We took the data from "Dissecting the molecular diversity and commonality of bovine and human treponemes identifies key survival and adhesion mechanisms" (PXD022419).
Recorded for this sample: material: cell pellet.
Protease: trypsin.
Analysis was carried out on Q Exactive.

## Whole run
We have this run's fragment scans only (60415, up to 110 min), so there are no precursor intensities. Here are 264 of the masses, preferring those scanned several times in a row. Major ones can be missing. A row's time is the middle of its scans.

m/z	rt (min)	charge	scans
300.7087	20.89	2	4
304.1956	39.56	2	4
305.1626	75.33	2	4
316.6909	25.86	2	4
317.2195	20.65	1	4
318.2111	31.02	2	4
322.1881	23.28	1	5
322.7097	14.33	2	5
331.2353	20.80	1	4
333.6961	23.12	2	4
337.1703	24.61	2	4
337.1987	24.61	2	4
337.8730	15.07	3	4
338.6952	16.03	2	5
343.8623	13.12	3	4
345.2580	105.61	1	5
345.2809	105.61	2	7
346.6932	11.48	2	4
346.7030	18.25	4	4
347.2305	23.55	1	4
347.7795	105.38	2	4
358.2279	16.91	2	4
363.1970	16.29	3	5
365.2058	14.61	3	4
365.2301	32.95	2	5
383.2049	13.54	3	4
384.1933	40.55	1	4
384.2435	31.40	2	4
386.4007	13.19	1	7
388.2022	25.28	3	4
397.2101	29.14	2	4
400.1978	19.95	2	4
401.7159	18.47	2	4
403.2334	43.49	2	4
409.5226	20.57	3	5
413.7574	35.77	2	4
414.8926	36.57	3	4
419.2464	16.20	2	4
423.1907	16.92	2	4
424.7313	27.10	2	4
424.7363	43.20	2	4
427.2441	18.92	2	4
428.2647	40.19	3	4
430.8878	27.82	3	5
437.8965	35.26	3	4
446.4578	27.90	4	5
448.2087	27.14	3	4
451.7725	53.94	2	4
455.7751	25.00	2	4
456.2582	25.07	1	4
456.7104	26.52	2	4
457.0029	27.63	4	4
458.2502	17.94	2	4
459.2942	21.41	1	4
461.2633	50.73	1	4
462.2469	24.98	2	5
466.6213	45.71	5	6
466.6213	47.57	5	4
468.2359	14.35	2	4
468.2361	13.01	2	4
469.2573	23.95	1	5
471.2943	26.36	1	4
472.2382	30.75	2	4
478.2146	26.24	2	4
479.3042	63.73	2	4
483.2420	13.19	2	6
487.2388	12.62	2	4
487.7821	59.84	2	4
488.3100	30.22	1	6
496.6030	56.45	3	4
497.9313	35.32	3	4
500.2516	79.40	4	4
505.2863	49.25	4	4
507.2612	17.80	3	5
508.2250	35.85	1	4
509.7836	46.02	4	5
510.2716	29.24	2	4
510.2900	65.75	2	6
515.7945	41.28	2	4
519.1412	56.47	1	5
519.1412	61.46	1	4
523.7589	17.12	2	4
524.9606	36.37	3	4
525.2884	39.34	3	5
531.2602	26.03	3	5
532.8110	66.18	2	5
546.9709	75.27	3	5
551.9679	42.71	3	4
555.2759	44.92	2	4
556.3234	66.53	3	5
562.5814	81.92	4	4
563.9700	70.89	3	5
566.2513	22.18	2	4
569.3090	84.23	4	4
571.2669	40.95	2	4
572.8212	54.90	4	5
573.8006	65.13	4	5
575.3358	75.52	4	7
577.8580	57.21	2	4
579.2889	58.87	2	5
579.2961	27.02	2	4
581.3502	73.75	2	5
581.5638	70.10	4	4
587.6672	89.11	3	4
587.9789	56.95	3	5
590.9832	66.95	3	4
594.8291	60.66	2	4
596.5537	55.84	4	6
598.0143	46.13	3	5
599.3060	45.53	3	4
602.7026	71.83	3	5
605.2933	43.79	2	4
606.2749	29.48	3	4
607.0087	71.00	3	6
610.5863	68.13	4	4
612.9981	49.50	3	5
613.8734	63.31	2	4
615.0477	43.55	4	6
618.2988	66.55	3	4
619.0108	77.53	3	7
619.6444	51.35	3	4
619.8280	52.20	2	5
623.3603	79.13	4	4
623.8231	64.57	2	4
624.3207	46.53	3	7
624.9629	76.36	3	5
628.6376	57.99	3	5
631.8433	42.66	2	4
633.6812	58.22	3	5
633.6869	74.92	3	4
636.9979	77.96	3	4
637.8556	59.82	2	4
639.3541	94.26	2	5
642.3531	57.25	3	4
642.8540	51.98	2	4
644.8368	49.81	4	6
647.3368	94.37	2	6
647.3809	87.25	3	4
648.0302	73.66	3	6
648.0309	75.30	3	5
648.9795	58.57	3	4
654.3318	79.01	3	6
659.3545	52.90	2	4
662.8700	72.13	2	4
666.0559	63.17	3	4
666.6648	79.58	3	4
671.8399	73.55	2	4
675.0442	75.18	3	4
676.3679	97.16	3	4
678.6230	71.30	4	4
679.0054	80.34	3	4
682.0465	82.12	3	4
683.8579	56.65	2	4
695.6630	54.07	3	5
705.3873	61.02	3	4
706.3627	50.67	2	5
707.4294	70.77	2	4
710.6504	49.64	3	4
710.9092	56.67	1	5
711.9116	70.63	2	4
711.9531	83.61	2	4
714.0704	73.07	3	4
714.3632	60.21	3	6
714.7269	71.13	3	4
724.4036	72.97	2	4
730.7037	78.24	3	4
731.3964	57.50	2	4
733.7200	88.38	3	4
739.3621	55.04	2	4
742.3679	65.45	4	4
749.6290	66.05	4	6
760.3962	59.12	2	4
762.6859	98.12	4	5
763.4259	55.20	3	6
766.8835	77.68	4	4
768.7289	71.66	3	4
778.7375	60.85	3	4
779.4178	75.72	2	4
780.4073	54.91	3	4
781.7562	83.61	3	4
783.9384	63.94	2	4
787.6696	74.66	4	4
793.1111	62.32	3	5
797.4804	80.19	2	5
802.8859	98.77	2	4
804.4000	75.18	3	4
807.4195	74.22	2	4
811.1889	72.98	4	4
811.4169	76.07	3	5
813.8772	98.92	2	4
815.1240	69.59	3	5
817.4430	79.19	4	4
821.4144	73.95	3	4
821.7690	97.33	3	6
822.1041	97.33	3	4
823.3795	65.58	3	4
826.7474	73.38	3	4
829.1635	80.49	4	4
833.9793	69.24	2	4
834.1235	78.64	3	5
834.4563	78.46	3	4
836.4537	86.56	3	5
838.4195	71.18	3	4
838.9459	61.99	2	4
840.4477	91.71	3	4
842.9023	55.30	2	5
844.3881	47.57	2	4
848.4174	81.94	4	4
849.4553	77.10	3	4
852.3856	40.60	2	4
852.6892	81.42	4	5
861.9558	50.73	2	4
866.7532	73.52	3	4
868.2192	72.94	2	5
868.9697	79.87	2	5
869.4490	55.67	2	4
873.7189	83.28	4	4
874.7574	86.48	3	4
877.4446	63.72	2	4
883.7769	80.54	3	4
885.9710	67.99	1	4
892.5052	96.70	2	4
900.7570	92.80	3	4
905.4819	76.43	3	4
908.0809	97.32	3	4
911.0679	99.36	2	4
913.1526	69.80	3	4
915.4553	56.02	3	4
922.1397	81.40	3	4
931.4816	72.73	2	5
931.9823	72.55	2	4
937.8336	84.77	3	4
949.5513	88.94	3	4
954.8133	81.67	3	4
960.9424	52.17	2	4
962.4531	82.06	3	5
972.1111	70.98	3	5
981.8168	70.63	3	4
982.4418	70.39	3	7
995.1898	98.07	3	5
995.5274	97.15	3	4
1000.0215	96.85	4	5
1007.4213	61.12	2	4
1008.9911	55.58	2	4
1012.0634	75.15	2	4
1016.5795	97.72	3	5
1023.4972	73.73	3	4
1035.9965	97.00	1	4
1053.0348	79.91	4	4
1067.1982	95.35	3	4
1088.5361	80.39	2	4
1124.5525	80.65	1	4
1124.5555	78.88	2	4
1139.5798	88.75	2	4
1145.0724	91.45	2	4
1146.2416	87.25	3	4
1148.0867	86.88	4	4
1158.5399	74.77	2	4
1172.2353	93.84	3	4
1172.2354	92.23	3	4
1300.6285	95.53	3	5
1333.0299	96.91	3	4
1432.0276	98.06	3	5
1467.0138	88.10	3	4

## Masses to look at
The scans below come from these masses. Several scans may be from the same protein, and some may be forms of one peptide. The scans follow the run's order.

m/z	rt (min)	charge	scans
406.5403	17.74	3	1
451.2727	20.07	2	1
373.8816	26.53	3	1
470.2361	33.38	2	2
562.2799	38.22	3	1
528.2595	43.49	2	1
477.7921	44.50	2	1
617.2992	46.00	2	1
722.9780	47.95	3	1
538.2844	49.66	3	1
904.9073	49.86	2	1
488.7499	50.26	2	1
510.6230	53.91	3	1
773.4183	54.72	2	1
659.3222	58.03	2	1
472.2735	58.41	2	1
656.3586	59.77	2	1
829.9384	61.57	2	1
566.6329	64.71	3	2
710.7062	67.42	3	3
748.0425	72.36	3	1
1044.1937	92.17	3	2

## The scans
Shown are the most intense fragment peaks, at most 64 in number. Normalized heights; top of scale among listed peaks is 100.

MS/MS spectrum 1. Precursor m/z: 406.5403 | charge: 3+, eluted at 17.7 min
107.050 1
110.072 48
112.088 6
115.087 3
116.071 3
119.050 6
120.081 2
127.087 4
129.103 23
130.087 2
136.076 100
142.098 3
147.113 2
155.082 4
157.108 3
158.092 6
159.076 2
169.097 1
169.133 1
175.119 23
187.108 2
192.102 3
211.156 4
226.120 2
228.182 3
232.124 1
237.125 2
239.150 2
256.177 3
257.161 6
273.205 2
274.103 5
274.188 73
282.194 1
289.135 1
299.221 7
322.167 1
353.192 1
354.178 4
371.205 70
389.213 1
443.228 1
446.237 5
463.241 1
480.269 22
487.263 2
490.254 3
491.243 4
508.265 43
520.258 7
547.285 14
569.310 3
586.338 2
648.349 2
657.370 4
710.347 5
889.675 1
Top hit: RVDHYTGDVR [0.99]
Source protein: Alpha-amlyase (FUT82_09735, A0AAE6M766, Treponema phagedenis)
Peak labels: 136.08 (immonium Y); 274.19 (y2); 371.21 (b3); 110.07 (immonium H); 508.27 (b4); 175.12 (y1); 480.27 (a4); 547.29 (y5); 158.09 (y1-17); 112.09 (immonium R-17); 257.16 (y2-17); 446.24 (y4); 274.10 (int TGD); 710.35 (y6); 354.18 (b3-17); 491.24 (b4-17); 490.25 (b4-18); 228.18 (a2); 157.11 (y1-18); 256.18 (b2); 120.08 (b2-17^2+); 239.15 (b2-17); 159.08 (int TG); 389.21 (y3); 353.19 (b3-18)

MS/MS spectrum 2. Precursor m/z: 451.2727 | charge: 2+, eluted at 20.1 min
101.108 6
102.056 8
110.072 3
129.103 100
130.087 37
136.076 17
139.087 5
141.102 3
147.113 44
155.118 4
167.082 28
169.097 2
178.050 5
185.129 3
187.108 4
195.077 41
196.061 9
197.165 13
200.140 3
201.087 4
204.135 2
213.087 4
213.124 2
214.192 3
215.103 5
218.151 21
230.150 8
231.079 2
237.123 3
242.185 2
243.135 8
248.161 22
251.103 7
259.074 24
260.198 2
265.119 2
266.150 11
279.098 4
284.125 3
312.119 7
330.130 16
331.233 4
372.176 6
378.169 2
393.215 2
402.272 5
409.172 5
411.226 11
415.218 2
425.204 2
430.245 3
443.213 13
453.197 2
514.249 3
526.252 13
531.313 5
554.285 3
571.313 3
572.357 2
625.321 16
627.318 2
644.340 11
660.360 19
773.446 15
Top hit: KIEEALAK [0.99]
Source protein: Alpha-amlyase (FUT82_09735, A0AAE6M766, Treponema phagedenis)
Peak labels: 129.10 (y1-18); 147.11 (y1); 130.09 (y1-17); 218.15 (y2); 660.36 (y6); 330.13 (int EEA); 773.45 (y7); 443.21 (int IEEA); 102.06 (immonium E); 312.12 (int EEA-18); 372.18 (int IEE); 101.11 (a1); 402.27 (y4); 531.31 (y5); 331.23 (y3); 200.14 (y2-18); 554.29 (b5-17); 571.31 (b5); 214.19 (a2); 242.19 (b2)

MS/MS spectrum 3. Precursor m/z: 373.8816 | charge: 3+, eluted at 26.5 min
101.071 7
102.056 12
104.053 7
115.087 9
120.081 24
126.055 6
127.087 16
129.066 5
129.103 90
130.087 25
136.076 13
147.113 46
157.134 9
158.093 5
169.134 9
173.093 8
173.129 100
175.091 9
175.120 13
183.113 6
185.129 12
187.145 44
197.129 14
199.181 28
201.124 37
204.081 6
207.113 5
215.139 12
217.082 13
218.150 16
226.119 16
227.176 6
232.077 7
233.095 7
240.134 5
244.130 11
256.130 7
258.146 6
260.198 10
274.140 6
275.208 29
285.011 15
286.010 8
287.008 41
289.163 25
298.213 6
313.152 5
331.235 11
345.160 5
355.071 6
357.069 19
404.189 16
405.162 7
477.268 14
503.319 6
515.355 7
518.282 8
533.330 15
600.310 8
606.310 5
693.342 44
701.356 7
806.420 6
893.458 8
Top hit: ILSLSESDKK [0.99]
Source protein: Alpha-amlyase (FUT82_09735, A0AAE6M766, Treponema phagedenis)
Peak labels: 129.10 (y1-18); 147.11 (y1); 693.34 (y6); 275.21 (y2); 199.18 (a2); 130.09 (y1-17); 477.27 (y4); 102.06 (immonium E); 893.46 (y8); 806.42 (y7); 227.18 (b2); 606.31 (y5)

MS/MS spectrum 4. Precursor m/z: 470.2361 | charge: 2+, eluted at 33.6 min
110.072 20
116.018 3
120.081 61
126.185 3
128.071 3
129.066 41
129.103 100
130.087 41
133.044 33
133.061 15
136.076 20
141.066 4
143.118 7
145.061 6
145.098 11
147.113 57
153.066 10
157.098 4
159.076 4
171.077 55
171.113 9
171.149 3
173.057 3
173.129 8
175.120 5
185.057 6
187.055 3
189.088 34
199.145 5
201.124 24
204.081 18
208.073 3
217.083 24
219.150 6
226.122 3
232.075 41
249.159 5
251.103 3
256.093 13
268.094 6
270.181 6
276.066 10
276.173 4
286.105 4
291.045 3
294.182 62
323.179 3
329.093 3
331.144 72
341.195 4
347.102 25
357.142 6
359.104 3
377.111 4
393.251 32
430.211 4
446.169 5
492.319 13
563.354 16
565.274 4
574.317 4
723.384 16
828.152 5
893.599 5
Top hit: TDC(cam)AVVFK [0.99]
Source protein: Alpha-amlyase (FUT82_09735, A0AAE6M766, Treponema phagedenis)
Peak labels: 129.10 (y1-18); 331.14 (int C(cam)AV); 294.18 (y2); 120.08 (immonium F); 147.11 (y1); 130.09 (y1-17); 189.09 (a2); 133.04 (immonium C(cam)); 393.25 (y3); 347.10 (int DC(cam)A); 217.08 (b2); 723.38 (y6); 563.35 (y5); 492.32 (y4); 270.18 (int AVV); 446.17 (int DC(cam)AV); 430.21 (int C(cam)AVV); 276.17 (y2-18); 377.11 (b3); 359.10 (b3-18)

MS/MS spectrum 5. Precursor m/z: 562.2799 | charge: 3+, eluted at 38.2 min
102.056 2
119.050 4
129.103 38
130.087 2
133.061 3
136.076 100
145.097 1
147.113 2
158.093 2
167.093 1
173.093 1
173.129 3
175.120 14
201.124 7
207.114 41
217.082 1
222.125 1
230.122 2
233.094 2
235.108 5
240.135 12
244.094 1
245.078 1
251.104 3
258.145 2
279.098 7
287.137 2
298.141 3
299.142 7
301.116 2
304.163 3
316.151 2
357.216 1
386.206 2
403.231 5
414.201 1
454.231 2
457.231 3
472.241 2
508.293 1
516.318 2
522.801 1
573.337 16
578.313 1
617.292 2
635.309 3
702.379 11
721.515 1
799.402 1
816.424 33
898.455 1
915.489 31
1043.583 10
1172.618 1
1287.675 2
Top hit: AYYDEKVNEGLVER [0.99]
Source protein: Alpha-amlyase (FUT82_09735, A0AAE6M766, Treponema phagedenis)
Peak labels: 136.08 (immonium Y); 207.11 (a2); 816.42 (y7); 915.49 (y8); 573.34 (y5); 175.12 (y1); 240.14 (int EK-18); 702.38 (y6); 1043.58 (y9); 279.10 (int YD); 403.23 (y3); 235.11 (b2); 251.10 (int YD-28); 304.16 (y2); 102.06 (immonium E); 472.24 (int DEKV); 158.09 (y1-17); 258.15 (int EK); 386.21 (y3-17); 516.32 (y4); 301.12 (int NEG); 287.14 (y2-17); 217.08 (int DE-28); 799.40 (y7-17); 357.22 (int EKV); 1172.62 (y10); 245.08 (int DE); 414.20 (int NEGL); 244.09 (int NE)

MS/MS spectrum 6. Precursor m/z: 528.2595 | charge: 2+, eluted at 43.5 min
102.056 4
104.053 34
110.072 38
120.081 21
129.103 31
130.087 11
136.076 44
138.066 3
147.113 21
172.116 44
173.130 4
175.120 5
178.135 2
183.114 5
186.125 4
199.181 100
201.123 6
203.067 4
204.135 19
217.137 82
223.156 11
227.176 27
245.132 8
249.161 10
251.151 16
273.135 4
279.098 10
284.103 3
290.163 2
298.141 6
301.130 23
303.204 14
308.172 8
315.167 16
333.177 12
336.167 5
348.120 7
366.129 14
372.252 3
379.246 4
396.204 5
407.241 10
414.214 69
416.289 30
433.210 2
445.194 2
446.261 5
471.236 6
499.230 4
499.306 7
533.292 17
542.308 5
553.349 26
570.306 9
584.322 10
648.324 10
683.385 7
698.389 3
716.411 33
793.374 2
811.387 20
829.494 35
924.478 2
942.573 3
Top hit: MLYDSLEGK [0.99]
Source protein: Alpha-amlyase (FUT82_09735, A0AAE6M766, Treponema phagedenis)
Peak labels: 217.14 (a2); 136.08 (immonium Y); 104.05 (immonium M); 129.10 (y1-18); 147.11 (y1); 811.39 (y7); 204.14 (y2); 533.29 (y5); 315.17 (y3-18); 366.13 (int YDS); 333.18 (y3); 130.09 (y1-17); 648.32 (y6); 245.13 (b2); 348.12 (int YDS-18); 446.26 (y4); 186.13 (y2-18); 102.06 (immonium E); 445.19 (int DSLE); 924.48 (y8); 793.37 (y7-18)
Likely co-fragmented peptide: LIIYHLGVK (2+), giving 227.18 (b2); 303.20 (y3); 416.29 (y4); 553.35 (y5); 716.41 (y6); 829.49 (y7)

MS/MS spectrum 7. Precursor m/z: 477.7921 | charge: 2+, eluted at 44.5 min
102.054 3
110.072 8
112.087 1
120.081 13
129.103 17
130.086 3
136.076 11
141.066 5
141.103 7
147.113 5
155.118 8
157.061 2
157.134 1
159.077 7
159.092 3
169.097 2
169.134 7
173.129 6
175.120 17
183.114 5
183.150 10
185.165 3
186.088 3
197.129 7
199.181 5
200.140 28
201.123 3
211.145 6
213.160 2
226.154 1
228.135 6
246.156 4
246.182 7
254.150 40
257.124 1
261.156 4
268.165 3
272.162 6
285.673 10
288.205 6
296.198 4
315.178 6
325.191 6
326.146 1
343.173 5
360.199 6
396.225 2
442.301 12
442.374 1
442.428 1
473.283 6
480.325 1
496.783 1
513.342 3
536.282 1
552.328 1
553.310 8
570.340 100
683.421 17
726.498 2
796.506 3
Top hit: ASLLPLNAR [0.99]
Source protein: Alpha-amlyase (FUT82_09735, A0AAE6M766, Treponema phagedenis)
Peak labels: 570.34 (y5); 254.15 (b3-18); 200.14 (int LN-28); 175.12 (y1); 683.42 (y6); 285.67 (y5^2+); 183.15 (int LP-28); 553.31 (y5-17); 159.08 (b2); 173.13 (int SL-28); 228.14 (int LN); 473.28 (y4); 211.15 (int LP); 360.20 (y3); 325.19 (int PLN); 272.16 (b3); 183.11 (int SL-18); 141.07 (b2-18); 343.17 (y3-17); 246.16 (y2); 201.12 (int SL); 186.09 (int NA); 796.51 (y7); 396.23 (int PLNA); 112.09 (immonium R-17)

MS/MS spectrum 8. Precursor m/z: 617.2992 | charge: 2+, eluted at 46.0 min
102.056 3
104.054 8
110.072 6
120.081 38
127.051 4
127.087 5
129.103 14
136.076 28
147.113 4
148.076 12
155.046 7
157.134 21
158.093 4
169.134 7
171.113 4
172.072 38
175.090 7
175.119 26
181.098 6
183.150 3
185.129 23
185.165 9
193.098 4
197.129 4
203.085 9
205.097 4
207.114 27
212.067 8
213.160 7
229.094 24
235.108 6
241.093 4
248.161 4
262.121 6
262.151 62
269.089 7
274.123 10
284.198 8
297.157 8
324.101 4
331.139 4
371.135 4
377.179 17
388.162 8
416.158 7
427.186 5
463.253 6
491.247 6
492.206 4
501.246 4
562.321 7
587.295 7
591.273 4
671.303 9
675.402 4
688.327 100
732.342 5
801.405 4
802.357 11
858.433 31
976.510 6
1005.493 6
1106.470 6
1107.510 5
Top hit: NGGFGLPVDDSR [0.99]
Source protein: Alpha-amlyase (FUT82_09735, A0AAE6M766, Treponema phagedenis)
Peak labels: 688.33 (y6); 262.15 (y2); 120.08 (immonium F); 172.07 (b2); 858.43 (y8); 175.12 (y1); 229.09 (b3); 377.18 (y3); 671.30 (y6-17); 212.07 (b3-17); 155.05 (b2-17); 169.13 (int PV-28); 416.16 (b5-17); 1005.49 (y9); 262.12 (int GGF); 427.19 (int PVDD); 492.21 (y4); 197.13 (int PV); 171.11 (int GL); 158.09 (y1-17); 205.10 (int GF); 801.41 (y7); 591.27 (y5)

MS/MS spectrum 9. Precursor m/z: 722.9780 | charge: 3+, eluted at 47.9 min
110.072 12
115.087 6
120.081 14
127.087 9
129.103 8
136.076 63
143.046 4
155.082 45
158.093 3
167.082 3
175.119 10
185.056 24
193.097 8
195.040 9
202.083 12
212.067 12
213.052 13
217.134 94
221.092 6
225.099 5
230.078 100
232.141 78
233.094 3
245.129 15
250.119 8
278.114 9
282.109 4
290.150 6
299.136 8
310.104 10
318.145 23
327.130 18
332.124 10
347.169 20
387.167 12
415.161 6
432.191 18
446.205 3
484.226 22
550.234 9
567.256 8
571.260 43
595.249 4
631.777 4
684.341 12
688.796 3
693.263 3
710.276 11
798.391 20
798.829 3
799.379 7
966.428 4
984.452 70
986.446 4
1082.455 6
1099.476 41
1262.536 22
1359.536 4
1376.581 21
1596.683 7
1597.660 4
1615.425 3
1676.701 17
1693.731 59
Top hit: DNPFPGYNYDGENLSHDGR [0.99]
Source protein: Alpha-amlyase (FUT82_09735, A0AAE6M766, Treponema phagedenis)
Peak labels: 230.08 (b2); 217.13 (int PF-28); 232.14 (y2); 984.45 (y9); 136.08 (immonium Y); 1693.73 (y15); 155.08 (int PG); 571.26 (b5); 1099.48 (y10); 318.15 (int PGY); 1262.54 (y11); 484.23 (y4); 1376.58 (y12); 798.39 (y7); 347.17 (y3); 327.13 (b3); 432.19 (int PGYN); 1676.70 (y15-17); 245.13 (int PF); 120.08 (immonium F); 213.05 (b2-17); 212.07 (b2-18); 202.08 (a2); 110.07 (immonium H); 684.34 (y6); 710.28 (int PGYNYD); 175.12 (y1); 310.10 (b3-17); 127.09 (int PG-28); 278.11 (int YN); 550.23 (y10^2+); 250.12 (int YN-28); 299.14 (a3); 193.10 (int GY-28); 1596.68 (b14); 1082.46 (y10-17); 221.09 (int GY); 225.10 (int SH); 595.25 (int PGYNY); 966.43 (y9-18); 631.78 (y11^2+); 1359.54 (y12-17); 158.09 (y1-17); 798.83 (y14^2+); 688.80 (y12^2+)

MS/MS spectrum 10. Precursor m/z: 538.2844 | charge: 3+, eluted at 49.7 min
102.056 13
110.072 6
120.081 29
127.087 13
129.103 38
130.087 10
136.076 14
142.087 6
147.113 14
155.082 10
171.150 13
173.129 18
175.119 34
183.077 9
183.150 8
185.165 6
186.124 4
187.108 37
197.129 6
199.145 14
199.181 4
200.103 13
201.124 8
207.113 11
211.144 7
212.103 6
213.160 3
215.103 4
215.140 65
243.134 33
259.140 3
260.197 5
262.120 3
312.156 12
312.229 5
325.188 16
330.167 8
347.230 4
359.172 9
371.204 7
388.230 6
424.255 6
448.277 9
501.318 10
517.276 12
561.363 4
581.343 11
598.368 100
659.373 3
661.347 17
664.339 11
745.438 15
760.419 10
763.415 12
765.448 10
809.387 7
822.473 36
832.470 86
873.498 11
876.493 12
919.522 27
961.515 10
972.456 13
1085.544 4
Top hit: DVSLILYNNKYDR [0.90]
Source protein: Alpha-amlyase (FUT82_09735, A0AAE6M766, Treponema phagedenis)
Peak labels: 187.11 (a2); 175.12 (y1); 136.08 (immonium Y); 972.46 (y7); 809.39 (y6); 1085.54 (y8); 215.10 (b2)
Likely co-fragmented peptide: LESFPLNVR (2+), giving 243.13 (b2); 330.17 (b3); 388.23 (y3); 501.32 (y4); 598.37 (y5); 745.44 (y6); 832.47 (y7); 961.52 (y8)

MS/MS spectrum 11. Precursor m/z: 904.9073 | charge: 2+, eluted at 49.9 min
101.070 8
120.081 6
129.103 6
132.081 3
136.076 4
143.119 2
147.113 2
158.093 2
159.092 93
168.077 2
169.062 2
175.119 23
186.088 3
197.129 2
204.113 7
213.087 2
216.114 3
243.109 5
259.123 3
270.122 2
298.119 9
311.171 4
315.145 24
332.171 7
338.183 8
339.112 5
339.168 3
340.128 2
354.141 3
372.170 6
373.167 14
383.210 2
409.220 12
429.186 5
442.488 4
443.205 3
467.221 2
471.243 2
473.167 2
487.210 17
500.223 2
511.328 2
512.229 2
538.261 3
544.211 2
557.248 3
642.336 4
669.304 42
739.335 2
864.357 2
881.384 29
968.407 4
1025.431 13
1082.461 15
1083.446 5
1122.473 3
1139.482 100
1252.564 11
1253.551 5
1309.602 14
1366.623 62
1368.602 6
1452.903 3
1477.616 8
Top hit: AGWQGGIGGGSPDMEAYR [0.99]
Source protein: Alpha-amlyase (FUT82_09735, A0AAE6M766, Treponema phagedenis)
Peak labels: 1139.48 (y11); 159.09 (immonium W); 669.30 (y5); 881.38 (y7); 315.15 (b3); 175.12 (y1); 1082.46 (y10); 1025.43 (y9); 409.22 (y3); 1252.56 (y12); 101.07 (a2); 338.18 (y2); 372.17 (int GWQ); 243.11 (int QGG); 429.19 (int GWQG); 968.41 (y8); 136.08 (immonium Y); 557.25 (b6); 538.26 (y4); 186.09 (int QG); 443.21 (b4); 544.21 (int PDMEA); 864.36 (y7-17); 158.09 (y1-17); 500.22 (b5); 213.09 (int PD)

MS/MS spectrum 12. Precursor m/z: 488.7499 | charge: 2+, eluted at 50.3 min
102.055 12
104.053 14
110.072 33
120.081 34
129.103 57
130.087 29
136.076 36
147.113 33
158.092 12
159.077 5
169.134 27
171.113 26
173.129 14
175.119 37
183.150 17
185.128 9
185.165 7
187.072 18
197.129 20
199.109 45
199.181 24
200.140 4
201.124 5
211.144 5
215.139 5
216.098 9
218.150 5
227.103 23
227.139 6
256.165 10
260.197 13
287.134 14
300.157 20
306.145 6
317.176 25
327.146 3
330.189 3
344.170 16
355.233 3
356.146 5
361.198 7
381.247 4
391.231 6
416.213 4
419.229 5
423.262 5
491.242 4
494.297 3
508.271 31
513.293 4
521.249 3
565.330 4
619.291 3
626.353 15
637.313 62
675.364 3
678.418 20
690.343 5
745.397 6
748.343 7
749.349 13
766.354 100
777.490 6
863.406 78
Top hit: IPEEFWR [0.70]; alternatively LPEEFWR [0.25]
Source protein: Alpha-amlyase (FUT82_09735, A0AAE6M766, Treponema phagedenis)
Peak labels (best match): 766.35 (y5); 863.41 (y6); 637.31 (y4); 175.12 (y1); 120.08 (immonium F); 508.27 (y3); 183.15 (a2); 344.17 (y2-17); 158.09 (y1-17); 102.06 (immonium E); 748.34 (y5-18); 361.20 (y2); 211.14 (b2); 356.15 (int PEE); 491.24 (y3-17)
Likely co-fragmented peptide: TPVLAAYLK (2+), giving 147.11 (y1); 199.11 (b2); 260.20 (y2); 423.26 (y3); 494.30 (y4); 678.42 (y6); 777.49 (y7)

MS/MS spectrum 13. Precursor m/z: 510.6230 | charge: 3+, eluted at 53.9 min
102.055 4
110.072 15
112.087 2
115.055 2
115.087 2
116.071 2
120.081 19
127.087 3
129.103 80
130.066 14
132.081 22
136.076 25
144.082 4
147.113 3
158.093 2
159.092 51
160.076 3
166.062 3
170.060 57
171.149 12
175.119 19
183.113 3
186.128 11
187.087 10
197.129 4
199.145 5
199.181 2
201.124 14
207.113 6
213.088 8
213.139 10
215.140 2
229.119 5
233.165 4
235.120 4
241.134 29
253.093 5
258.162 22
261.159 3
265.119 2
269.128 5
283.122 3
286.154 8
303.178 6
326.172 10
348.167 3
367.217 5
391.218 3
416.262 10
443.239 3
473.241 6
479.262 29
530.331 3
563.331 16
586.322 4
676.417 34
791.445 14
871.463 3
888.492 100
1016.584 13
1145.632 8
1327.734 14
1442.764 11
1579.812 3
Top hit: WVVEKPDLFIQR [0.99]
Source protein: Alpha-amlyase (FUT82_09735, A0AAE6M766, Treponema phagedenis)
Peak labels: 888.49 (y7); 159.09 (immonium W); 676.42 (y5); 258.16 (a2); 120.08 (immonium F); 175.12 (y1); 563.33 (y4); 791.45 (y6); 201.12 (int VE-28); 1016.58 (y8); 171.15 (int VV-28); 416.26 (y3); 326.17 (int PDL); 213.09 (int PD); 286.15 (b2); 1145.63 (y9); 473.24 (int PDLF); 303.18 (y2); 199.15 (int VV); 367.22 (b3-18); 229.12 (int VE); 102.06 (immonium E); 233.17 (int LF-28); 586.32 (int PDLFI); 261.16 (int LF); 871.46 (y7-17); 112.09 (immonium R-17); 158.09 (y1-17)
Likely co-fragmented peptide: AYEVHDLGIGRDADELLR (4+), giving 530.33 (y4); 1327.73 (y12); 1442.76 (y13); 1579.81 (y14)

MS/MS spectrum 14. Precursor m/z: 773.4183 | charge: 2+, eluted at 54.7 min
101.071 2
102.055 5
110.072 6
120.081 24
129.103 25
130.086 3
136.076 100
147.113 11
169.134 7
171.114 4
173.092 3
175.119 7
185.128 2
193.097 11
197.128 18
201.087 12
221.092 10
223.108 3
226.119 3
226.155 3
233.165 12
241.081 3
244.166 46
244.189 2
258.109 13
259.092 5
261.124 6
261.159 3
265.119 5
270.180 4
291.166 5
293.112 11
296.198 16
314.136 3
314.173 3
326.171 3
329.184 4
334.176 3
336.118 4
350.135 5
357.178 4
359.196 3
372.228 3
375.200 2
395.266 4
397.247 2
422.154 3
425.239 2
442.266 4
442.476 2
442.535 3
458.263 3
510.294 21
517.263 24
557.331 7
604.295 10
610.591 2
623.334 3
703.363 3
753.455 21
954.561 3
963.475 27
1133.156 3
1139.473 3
Top hit: AEGVLLPYVSPESGK [0.95]
Source protein: ABC transporter substrate-binding protein (FUT82_16130, A0A0B7GUW2, Treponema phagedenis)
Peak labels: 136.08 (immonium Y); 963.48 (y9); 129.10 (y1-18); 517.26 (y5); 258.11 (b3); 201.09 (b2); 147.11 (y1); 604.30 (y6); 102.06 (immonium E); 291.17 (y3); 270.18 (int GVL); 329.18 (a4); 357.18 (b4); 173.09 (a2); 130.09 (y1-17); 314.14 (int SPE); 703.36 (y7)
Likely co-fragmented peptide: IGYEESLPVVVDPK (2+), giving 171.11 (b2); 244.17 (y2); 334.18 (b3); 359.20 (y3); 458.26 (y4); 557.33 (y5); 753.46 (y7)

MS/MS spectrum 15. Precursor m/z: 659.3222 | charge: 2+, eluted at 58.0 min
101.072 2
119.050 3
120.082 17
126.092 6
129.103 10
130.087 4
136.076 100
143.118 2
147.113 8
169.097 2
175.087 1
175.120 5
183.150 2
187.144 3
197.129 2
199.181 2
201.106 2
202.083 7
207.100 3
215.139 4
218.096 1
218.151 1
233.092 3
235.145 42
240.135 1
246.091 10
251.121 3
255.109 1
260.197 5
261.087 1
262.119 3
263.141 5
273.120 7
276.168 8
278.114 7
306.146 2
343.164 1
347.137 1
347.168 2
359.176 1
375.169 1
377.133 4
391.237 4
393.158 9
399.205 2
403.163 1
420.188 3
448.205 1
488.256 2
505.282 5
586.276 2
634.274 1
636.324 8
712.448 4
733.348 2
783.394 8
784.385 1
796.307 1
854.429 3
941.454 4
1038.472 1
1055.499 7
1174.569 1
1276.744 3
Top hit: VYNSAFMNMLK [0.99]
Source protein: Alpha-amlyase (FUT82_09735, A0AAE6M766, Treponema phagedenis)
Peak labels: 136.08 (immonium Y); 235.15 (a2); 120.08 (immonium F); 129.10 (y1-18); 246.09 (int MN); 393.16 (int FMN); 636.32 (y5); 783.39 (y6); 147.11 (y1); 273.12 (int NSA); 202.08 (int NS); 278.11 (int YN); 1055.50 (y9); 263.14 (b2); 505.28 (y4); 260.20 (y2); 377.13 (int MNM); 130.09 (y1-17); 391.24 (y3); 941.45 (y8); 854.43 (y7); 420.19 (int NSAF); 306.15 (int SAF); 488.26 (y4-17); 1038.47 (y9-17); 359.18 (b3-18); 255.11 (int NSA-18); 218.10 (int MN-28)

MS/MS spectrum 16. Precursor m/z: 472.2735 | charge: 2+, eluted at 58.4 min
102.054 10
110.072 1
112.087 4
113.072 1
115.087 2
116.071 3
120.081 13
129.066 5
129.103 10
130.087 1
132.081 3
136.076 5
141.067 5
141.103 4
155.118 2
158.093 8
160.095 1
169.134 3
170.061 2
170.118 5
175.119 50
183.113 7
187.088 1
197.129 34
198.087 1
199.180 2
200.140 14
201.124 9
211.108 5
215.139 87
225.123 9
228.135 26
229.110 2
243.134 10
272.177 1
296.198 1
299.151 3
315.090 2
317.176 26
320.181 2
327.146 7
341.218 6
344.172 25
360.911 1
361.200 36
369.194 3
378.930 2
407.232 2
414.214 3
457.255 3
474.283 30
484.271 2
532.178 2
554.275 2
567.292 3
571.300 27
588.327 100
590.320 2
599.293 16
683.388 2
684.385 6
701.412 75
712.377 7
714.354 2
Top hit: ELINLWR [0.99]
Source protein: Alpha-amlyase (FUT82_09735, A0AAE6M766, Treponema phagedenis)
Peak labels: 588.33 (y4); 215.14 (a2); 701.41 (y5); 175.12 (y1); 361.20 (y2); 474.28 (y3); 571.30 (y4-17); 228.14 (int IN); 344.17 (y2-17); 200.14 (int IN-28); 243.13 (b2); 102.05 (a1); 225.12 (b2-18); 158.09 (y1-17); 684.39 (y5-17); 341.22 (int LIN); 112.09 (immonium R-17); 457.26 (y3-17); 414.21 (int NLW)

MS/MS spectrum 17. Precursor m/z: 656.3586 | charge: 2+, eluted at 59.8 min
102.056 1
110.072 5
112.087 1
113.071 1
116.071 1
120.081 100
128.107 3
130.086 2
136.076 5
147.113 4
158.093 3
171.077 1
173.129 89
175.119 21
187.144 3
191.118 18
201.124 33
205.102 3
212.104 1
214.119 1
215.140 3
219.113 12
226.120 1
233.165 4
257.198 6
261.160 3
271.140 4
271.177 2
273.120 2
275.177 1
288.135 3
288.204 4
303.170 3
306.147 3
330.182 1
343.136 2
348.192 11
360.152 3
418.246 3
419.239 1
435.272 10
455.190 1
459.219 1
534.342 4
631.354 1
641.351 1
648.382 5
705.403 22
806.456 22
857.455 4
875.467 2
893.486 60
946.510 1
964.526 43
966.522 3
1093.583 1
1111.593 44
Top hit: SIFASTGNVFLR [0.99]
Source protein: Alpha-amlyase (FUT82_09735, A0AAE6M766, Treponema phagedenis)
Peak labels: 120.08 (immonium F); 173.13 (a2); 893.49 (y8); 1111.59 (y10); 964.53 (y9); 201.12 (b2); 806.46 (y7); 705.40 (y6); 175.12 (y1); 191.12 (int FA-28); 219.11 (int FA); 348.19 (b3); 435.27 (y3); 648.38 (y5); 534.34 (y4); 233.17 (int IF-28); 271.14 (int GNV); 288.20 (y2); 288.14 (int FAS-18); 261.16 (int IF); 158.09 (y1-17); 306.15 (int FAS); 360.15 (int STGN); 418.25 (y3-17); 273.12 (int TGN); 271.18 (y2-17); 214.12 (int NV); 946.51 (y9-18); 1093.58 (y10-18); 631.35 (y5-17); 112.09 (immonium R-17); 330.18 (b3-18)

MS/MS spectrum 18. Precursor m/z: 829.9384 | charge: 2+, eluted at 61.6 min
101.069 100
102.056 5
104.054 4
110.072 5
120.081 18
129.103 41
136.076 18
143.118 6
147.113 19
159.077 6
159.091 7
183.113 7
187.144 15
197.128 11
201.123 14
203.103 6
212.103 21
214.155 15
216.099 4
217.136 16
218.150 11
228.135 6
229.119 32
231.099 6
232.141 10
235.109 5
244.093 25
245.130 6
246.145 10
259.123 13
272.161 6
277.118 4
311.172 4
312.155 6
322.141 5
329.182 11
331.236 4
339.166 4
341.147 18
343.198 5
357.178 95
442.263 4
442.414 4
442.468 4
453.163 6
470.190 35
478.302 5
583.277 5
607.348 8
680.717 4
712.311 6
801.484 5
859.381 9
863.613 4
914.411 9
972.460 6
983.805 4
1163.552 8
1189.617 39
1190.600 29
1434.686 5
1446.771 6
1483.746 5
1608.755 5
Top hit: LDQIPNEEIEFLAK [0.99]
Source protein: Alpha-amlyase (FUT82_09735, A0AAE6M766, Treponema phagedenis)
Peak labels: 357.18 (b3); 129.10 (y1-18); 1189.62 (y10); 470.19 (int PNEE); 229.12 (b2); 147.11 (y1); 120.08 (immonium F); 341.15 (int PNE); 201.12 (a2); 218.15 (y2); 329.18 (a3); 607.35 (y5); 1163.55 (b10-18); 102.06 (immonium E); 478.30 (y4); 583.28 (int PNEEI); 331.24 (y3); 339.17 (b3-18)

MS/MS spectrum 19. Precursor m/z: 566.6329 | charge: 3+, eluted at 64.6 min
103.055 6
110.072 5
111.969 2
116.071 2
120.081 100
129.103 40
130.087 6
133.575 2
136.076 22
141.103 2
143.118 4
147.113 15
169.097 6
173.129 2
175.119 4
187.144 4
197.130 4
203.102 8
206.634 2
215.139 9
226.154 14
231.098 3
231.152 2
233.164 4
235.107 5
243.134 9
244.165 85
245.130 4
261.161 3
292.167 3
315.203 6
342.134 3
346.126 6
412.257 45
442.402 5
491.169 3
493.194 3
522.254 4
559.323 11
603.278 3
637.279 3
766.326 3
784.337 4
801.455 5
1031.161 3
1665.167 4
Top hit: YKTEDFLELFPAPK [0.99]
Source protein: Alpha-amlyase (FUT82_09735, A0AAE6M766, Treponema phagedenis)
Peak labels: 120.08 (immonium F); 244.17 (y2); 412.26 (y4); 129.10 (y1-18); 136.08 (immonium Y); 147.11 (y1); 226.15 (y2-18); 559.32 (y5); 243.13 (int LE); 215.14 (int LE-28); 203.10 (int TE-28); 346.13 (int TED); 315.20 (y3); 169.10 (int PA); 130.09 (y1-17); 801.46 (y7); 522.25 (b4); 233.16 (int FL-28); 245.13 (int FP); 784.34 (b6); 231.10 (int TE); 261.16 (int FL); 766.33 (b6-18); 493.19 (int TEDF); 637.28 (b5); 292.17 (b2); 206.63 (y4^2+); 141.10 (int PA-28)

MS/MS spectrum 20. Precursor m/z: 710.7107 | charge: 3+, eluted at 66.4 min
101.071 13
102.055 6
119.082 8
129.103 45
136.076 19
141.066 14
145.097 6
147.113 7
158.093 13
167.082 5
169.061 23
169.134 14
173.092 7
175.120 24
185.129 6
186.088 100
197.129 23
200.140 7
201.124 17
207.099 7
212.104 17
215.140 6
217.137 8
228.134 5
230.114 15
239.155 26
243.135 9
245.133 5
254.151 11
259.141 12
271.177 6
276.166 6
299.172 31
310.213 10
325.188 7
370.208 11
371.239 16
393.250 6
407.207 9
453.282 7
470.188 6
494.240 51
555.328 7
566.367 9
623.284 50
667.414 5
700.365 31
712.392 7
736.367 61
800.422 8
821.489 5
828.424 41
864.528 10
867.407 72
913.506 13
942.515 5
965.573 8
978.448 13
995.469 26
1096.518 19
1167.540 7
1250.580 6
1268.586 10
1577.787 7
Compared with scan 18, this peptide measures about 471.25 Da heavier. The peaks in common include that scan's y1. Shifted by that mass: scan 18's b2 to 700.37 (b6 here), b3 to 828.42 (b7 here).
Top hit: DISRLDQIPNEEIEFLAK [0.60]
Source protein: Alpha-amlyase (FUT82_09735, A0AAE6M766, Treponema phagedenis), if the peptide is right
Peak labels: 129.10 (y1-18); 828.42 (b7); 700.37 (b6); 201.12 (a2); 101.07 (immonium Q); 800.42 (a7); 200.14 (y2-18); 147.11 (y1); 102.06 (immonium E); 942.52 (y16-18^2+)
Likely co-fragmented peptide: ANIAGKPVITATQMLESMTR (3+), giving 175.12 (y1); 186.09 (b2); 276.17 (y2); 299.17 (b3); 370.21 (b4); 407.21 (y3); 494.24 (y4); 555.33 (b6); 623.28 (y5); 736.37 (y6); 864.53 (b9); 867.41 (y7); 965.57 (b10); 995.47 (y8); 1096.52 (y9)

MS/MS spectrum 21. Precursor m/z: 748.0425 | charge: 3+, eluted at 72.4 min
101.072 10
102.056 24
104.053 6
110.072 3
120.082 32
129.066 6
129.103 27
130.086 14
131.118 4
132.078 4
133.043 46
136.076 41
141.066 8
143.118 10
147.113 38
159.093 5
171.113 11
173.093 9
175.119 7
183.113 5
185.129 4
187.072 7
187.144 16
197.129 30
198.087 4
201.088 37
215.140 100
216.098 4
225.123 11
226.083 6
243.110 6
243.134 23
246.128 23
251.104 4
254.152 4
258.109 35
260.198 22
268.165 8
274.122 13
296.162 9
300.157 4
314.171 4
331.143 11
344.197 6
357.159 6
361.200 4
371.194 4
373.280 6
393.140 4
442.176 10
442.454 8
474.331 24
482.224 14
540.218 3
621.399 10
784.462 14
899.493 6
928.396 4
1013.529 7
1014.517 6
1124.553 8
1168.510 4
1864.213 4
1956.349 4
Top hit: ELAEGLC(cam)LTNQNDYFTLLK [0.99]
Source protein: Alpha-amlyase (FUT82_09735, A0AAE6M766, Treponema phagedenis)
Peak labels: 215.14 (a2); 133.04 (immonium C(cam)); 136.08 (immonium Y); 147.11 (y1); 201.09 (int AE); 258.11 (int AEG); 120.08 (immonium F); 129.10 (y1-18); 102.06 (a1); 474.33 (y4); 243.13 (b2); 246.13 (int LC(cam)-28); 260.20 (y2); 187.14 (y3^2+); 784.46 (y6); 130.09 (y1-17); 482.22 (b5-18); 274.12 (int LC(cam)); 171.11 (int GL); 225.12 (b2-18); 331.14 (int GLC(cam)); 621.40 (y5); 143.12 (int GL-28); 101.07 (immonium Q); 173.09 (int AE-28); 296.16 (b3-18); 1124.55 (y9-17); 1013.53 (y8); 187.07 (int EG); 373.28 (y3); 899.49 (y7); 243.11 (int NQ); 371.19 (int LAEG); 393.14 (int NDY); 185.13 (int LA); 198.09 (int TN-18); 216.10 (int TN); 314.17 (b3); 300.16 (int EGL)

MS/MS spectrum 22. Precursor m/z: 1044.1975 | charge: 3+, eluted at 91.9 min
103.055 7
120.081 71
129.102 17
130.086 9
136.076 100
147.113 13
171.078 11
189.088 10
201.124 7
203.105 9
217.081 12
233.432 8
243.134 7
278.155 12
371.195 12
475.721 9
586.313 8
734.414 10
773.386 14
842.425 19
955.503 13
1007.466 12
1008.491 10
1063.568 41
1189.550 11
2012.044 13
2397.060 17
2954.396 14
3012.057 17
Top hit: LDDKIQEILSEYGFSTDISLETLELMK [0.60]
Source protein: Alpha-amlyase (FUT82_09735, A0AAE6M766, Treponema phagedenis), if the peptide is right
Peak labels: 136.08 (immonium Y); 120.08 (immonium F); 1063.57 (y9); 842.43 (b7); 129.10 (y1-18); 955.50 (b8); 147.11 (y1); 371.20 (int IQE); 278.16 (y2); 217.08 (int SE); 171.08 (int ST-18); 734.41 (y6); 189.09 (int ST); 130.09 (y1-17); 243.13 (int EI); 201.12 (a2)

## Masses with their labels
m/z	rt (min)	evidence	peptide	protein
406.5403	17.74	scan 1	RVDHYTGDVR	Alpha-amlyase (A0AAE6M766)
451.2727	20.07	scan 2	KIEEALAK	Alpha-amlyase (A0AAE6M766)
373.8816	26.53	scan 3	ILSLSESDKK	Alpha-amlyase (A0AAE6M766)
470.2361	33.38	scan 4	TDC(cam)AVVFK	Alpha-amlyase (A0AAE6M766)
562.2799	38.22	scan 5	AYYDEKVNEGLVER	Alpha-amlyase (A0AAE6M766)
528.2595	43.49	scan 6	MLYDSLEGK	Alpha-amlyase (A0AAE6M766)
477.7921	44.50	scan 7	ASLLPLNAR	Alpha-amlyase (A0AAE6M766)
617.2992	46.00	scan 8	NGGFGLPVDDSR	Alpha-amlyase (A0AAE6M766)
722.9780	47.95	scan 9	DNPFPGYNYDGENLSHDGR	Alpha-amlyase (A0AAE6M766)
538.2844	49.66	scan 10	DVSLILYNNKYDR	Alpha-amlyase (A0AAE6M766)
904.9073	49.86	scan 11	AGWQGGIGGGSPDMEAYR	Alpha-amlyase (A0AAE6M766)
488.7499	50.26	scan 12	IPEEFWR (I or L uncertain)	Alpha-amlyase (A0AAE6M766)
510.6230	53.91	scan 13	WVVEKPDLFIQR	Alpha-amlyase (A0AAE6M766)
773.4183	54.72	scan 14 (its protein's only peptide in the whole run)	AEGVLLPYVSPESGK	ABC transporter substrate-binding protein (A0A0B7GUW2) (rests on one peptide)
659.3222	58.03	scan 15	VYNSAFMNMLK	Alpha-amlyase (A0AAE6M766)
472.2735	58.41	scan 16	ELINLWR	Alpha-amlyase (A0AAE6M766)
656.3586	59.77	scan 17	SIFASTGNVFLR	Alpha-amlyase (A0AAE6M766)
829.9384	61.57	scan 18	LDQIPNEEIEFLAK	Alpha-amlyase (A0AAE6M766)
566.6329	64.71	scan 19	YKTEDFLELFPAPK	Alpha-amlyase (A0AAE6M766)
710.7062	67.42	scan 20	DISRLDQIPNEEIEFLAK (uncertain)	Alpha-amlyase (A0AAE6M766), if the peptide is right
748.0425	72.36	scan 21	ELAEGLC(cam)LTNQNDYFTLLK	Alpha-amlyase (A0AAE6M766)
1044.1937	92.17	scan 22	LDDKIQEILSEYGFSTDISLETLELMK (uncertain)	Alpha-amlyase (A0AAE6M766), if the peptide is right

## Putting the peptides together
- Scans 1, 2, 3, 4, 5, 6, 7, 8, 9, 10, 11, 12, 13, 15, 16, 17, 18, 19 and 21: 19 peptides of Alpha-amlyase (FUT82_09735, A0AAE6M766, Treponema phagedenis). These scans cover residues 25-36, 54-65, 267-284, 330-343, 424-435, 437-455, 468-485, 573-579, 615-625, 707-720, 766-778, 804-822, 870-878, 1046-1052, 1080-1088, 1141-1150, 1165-1172 and 1175-1188 of its 1197 residues. Scans 20 and 22 may belong here too.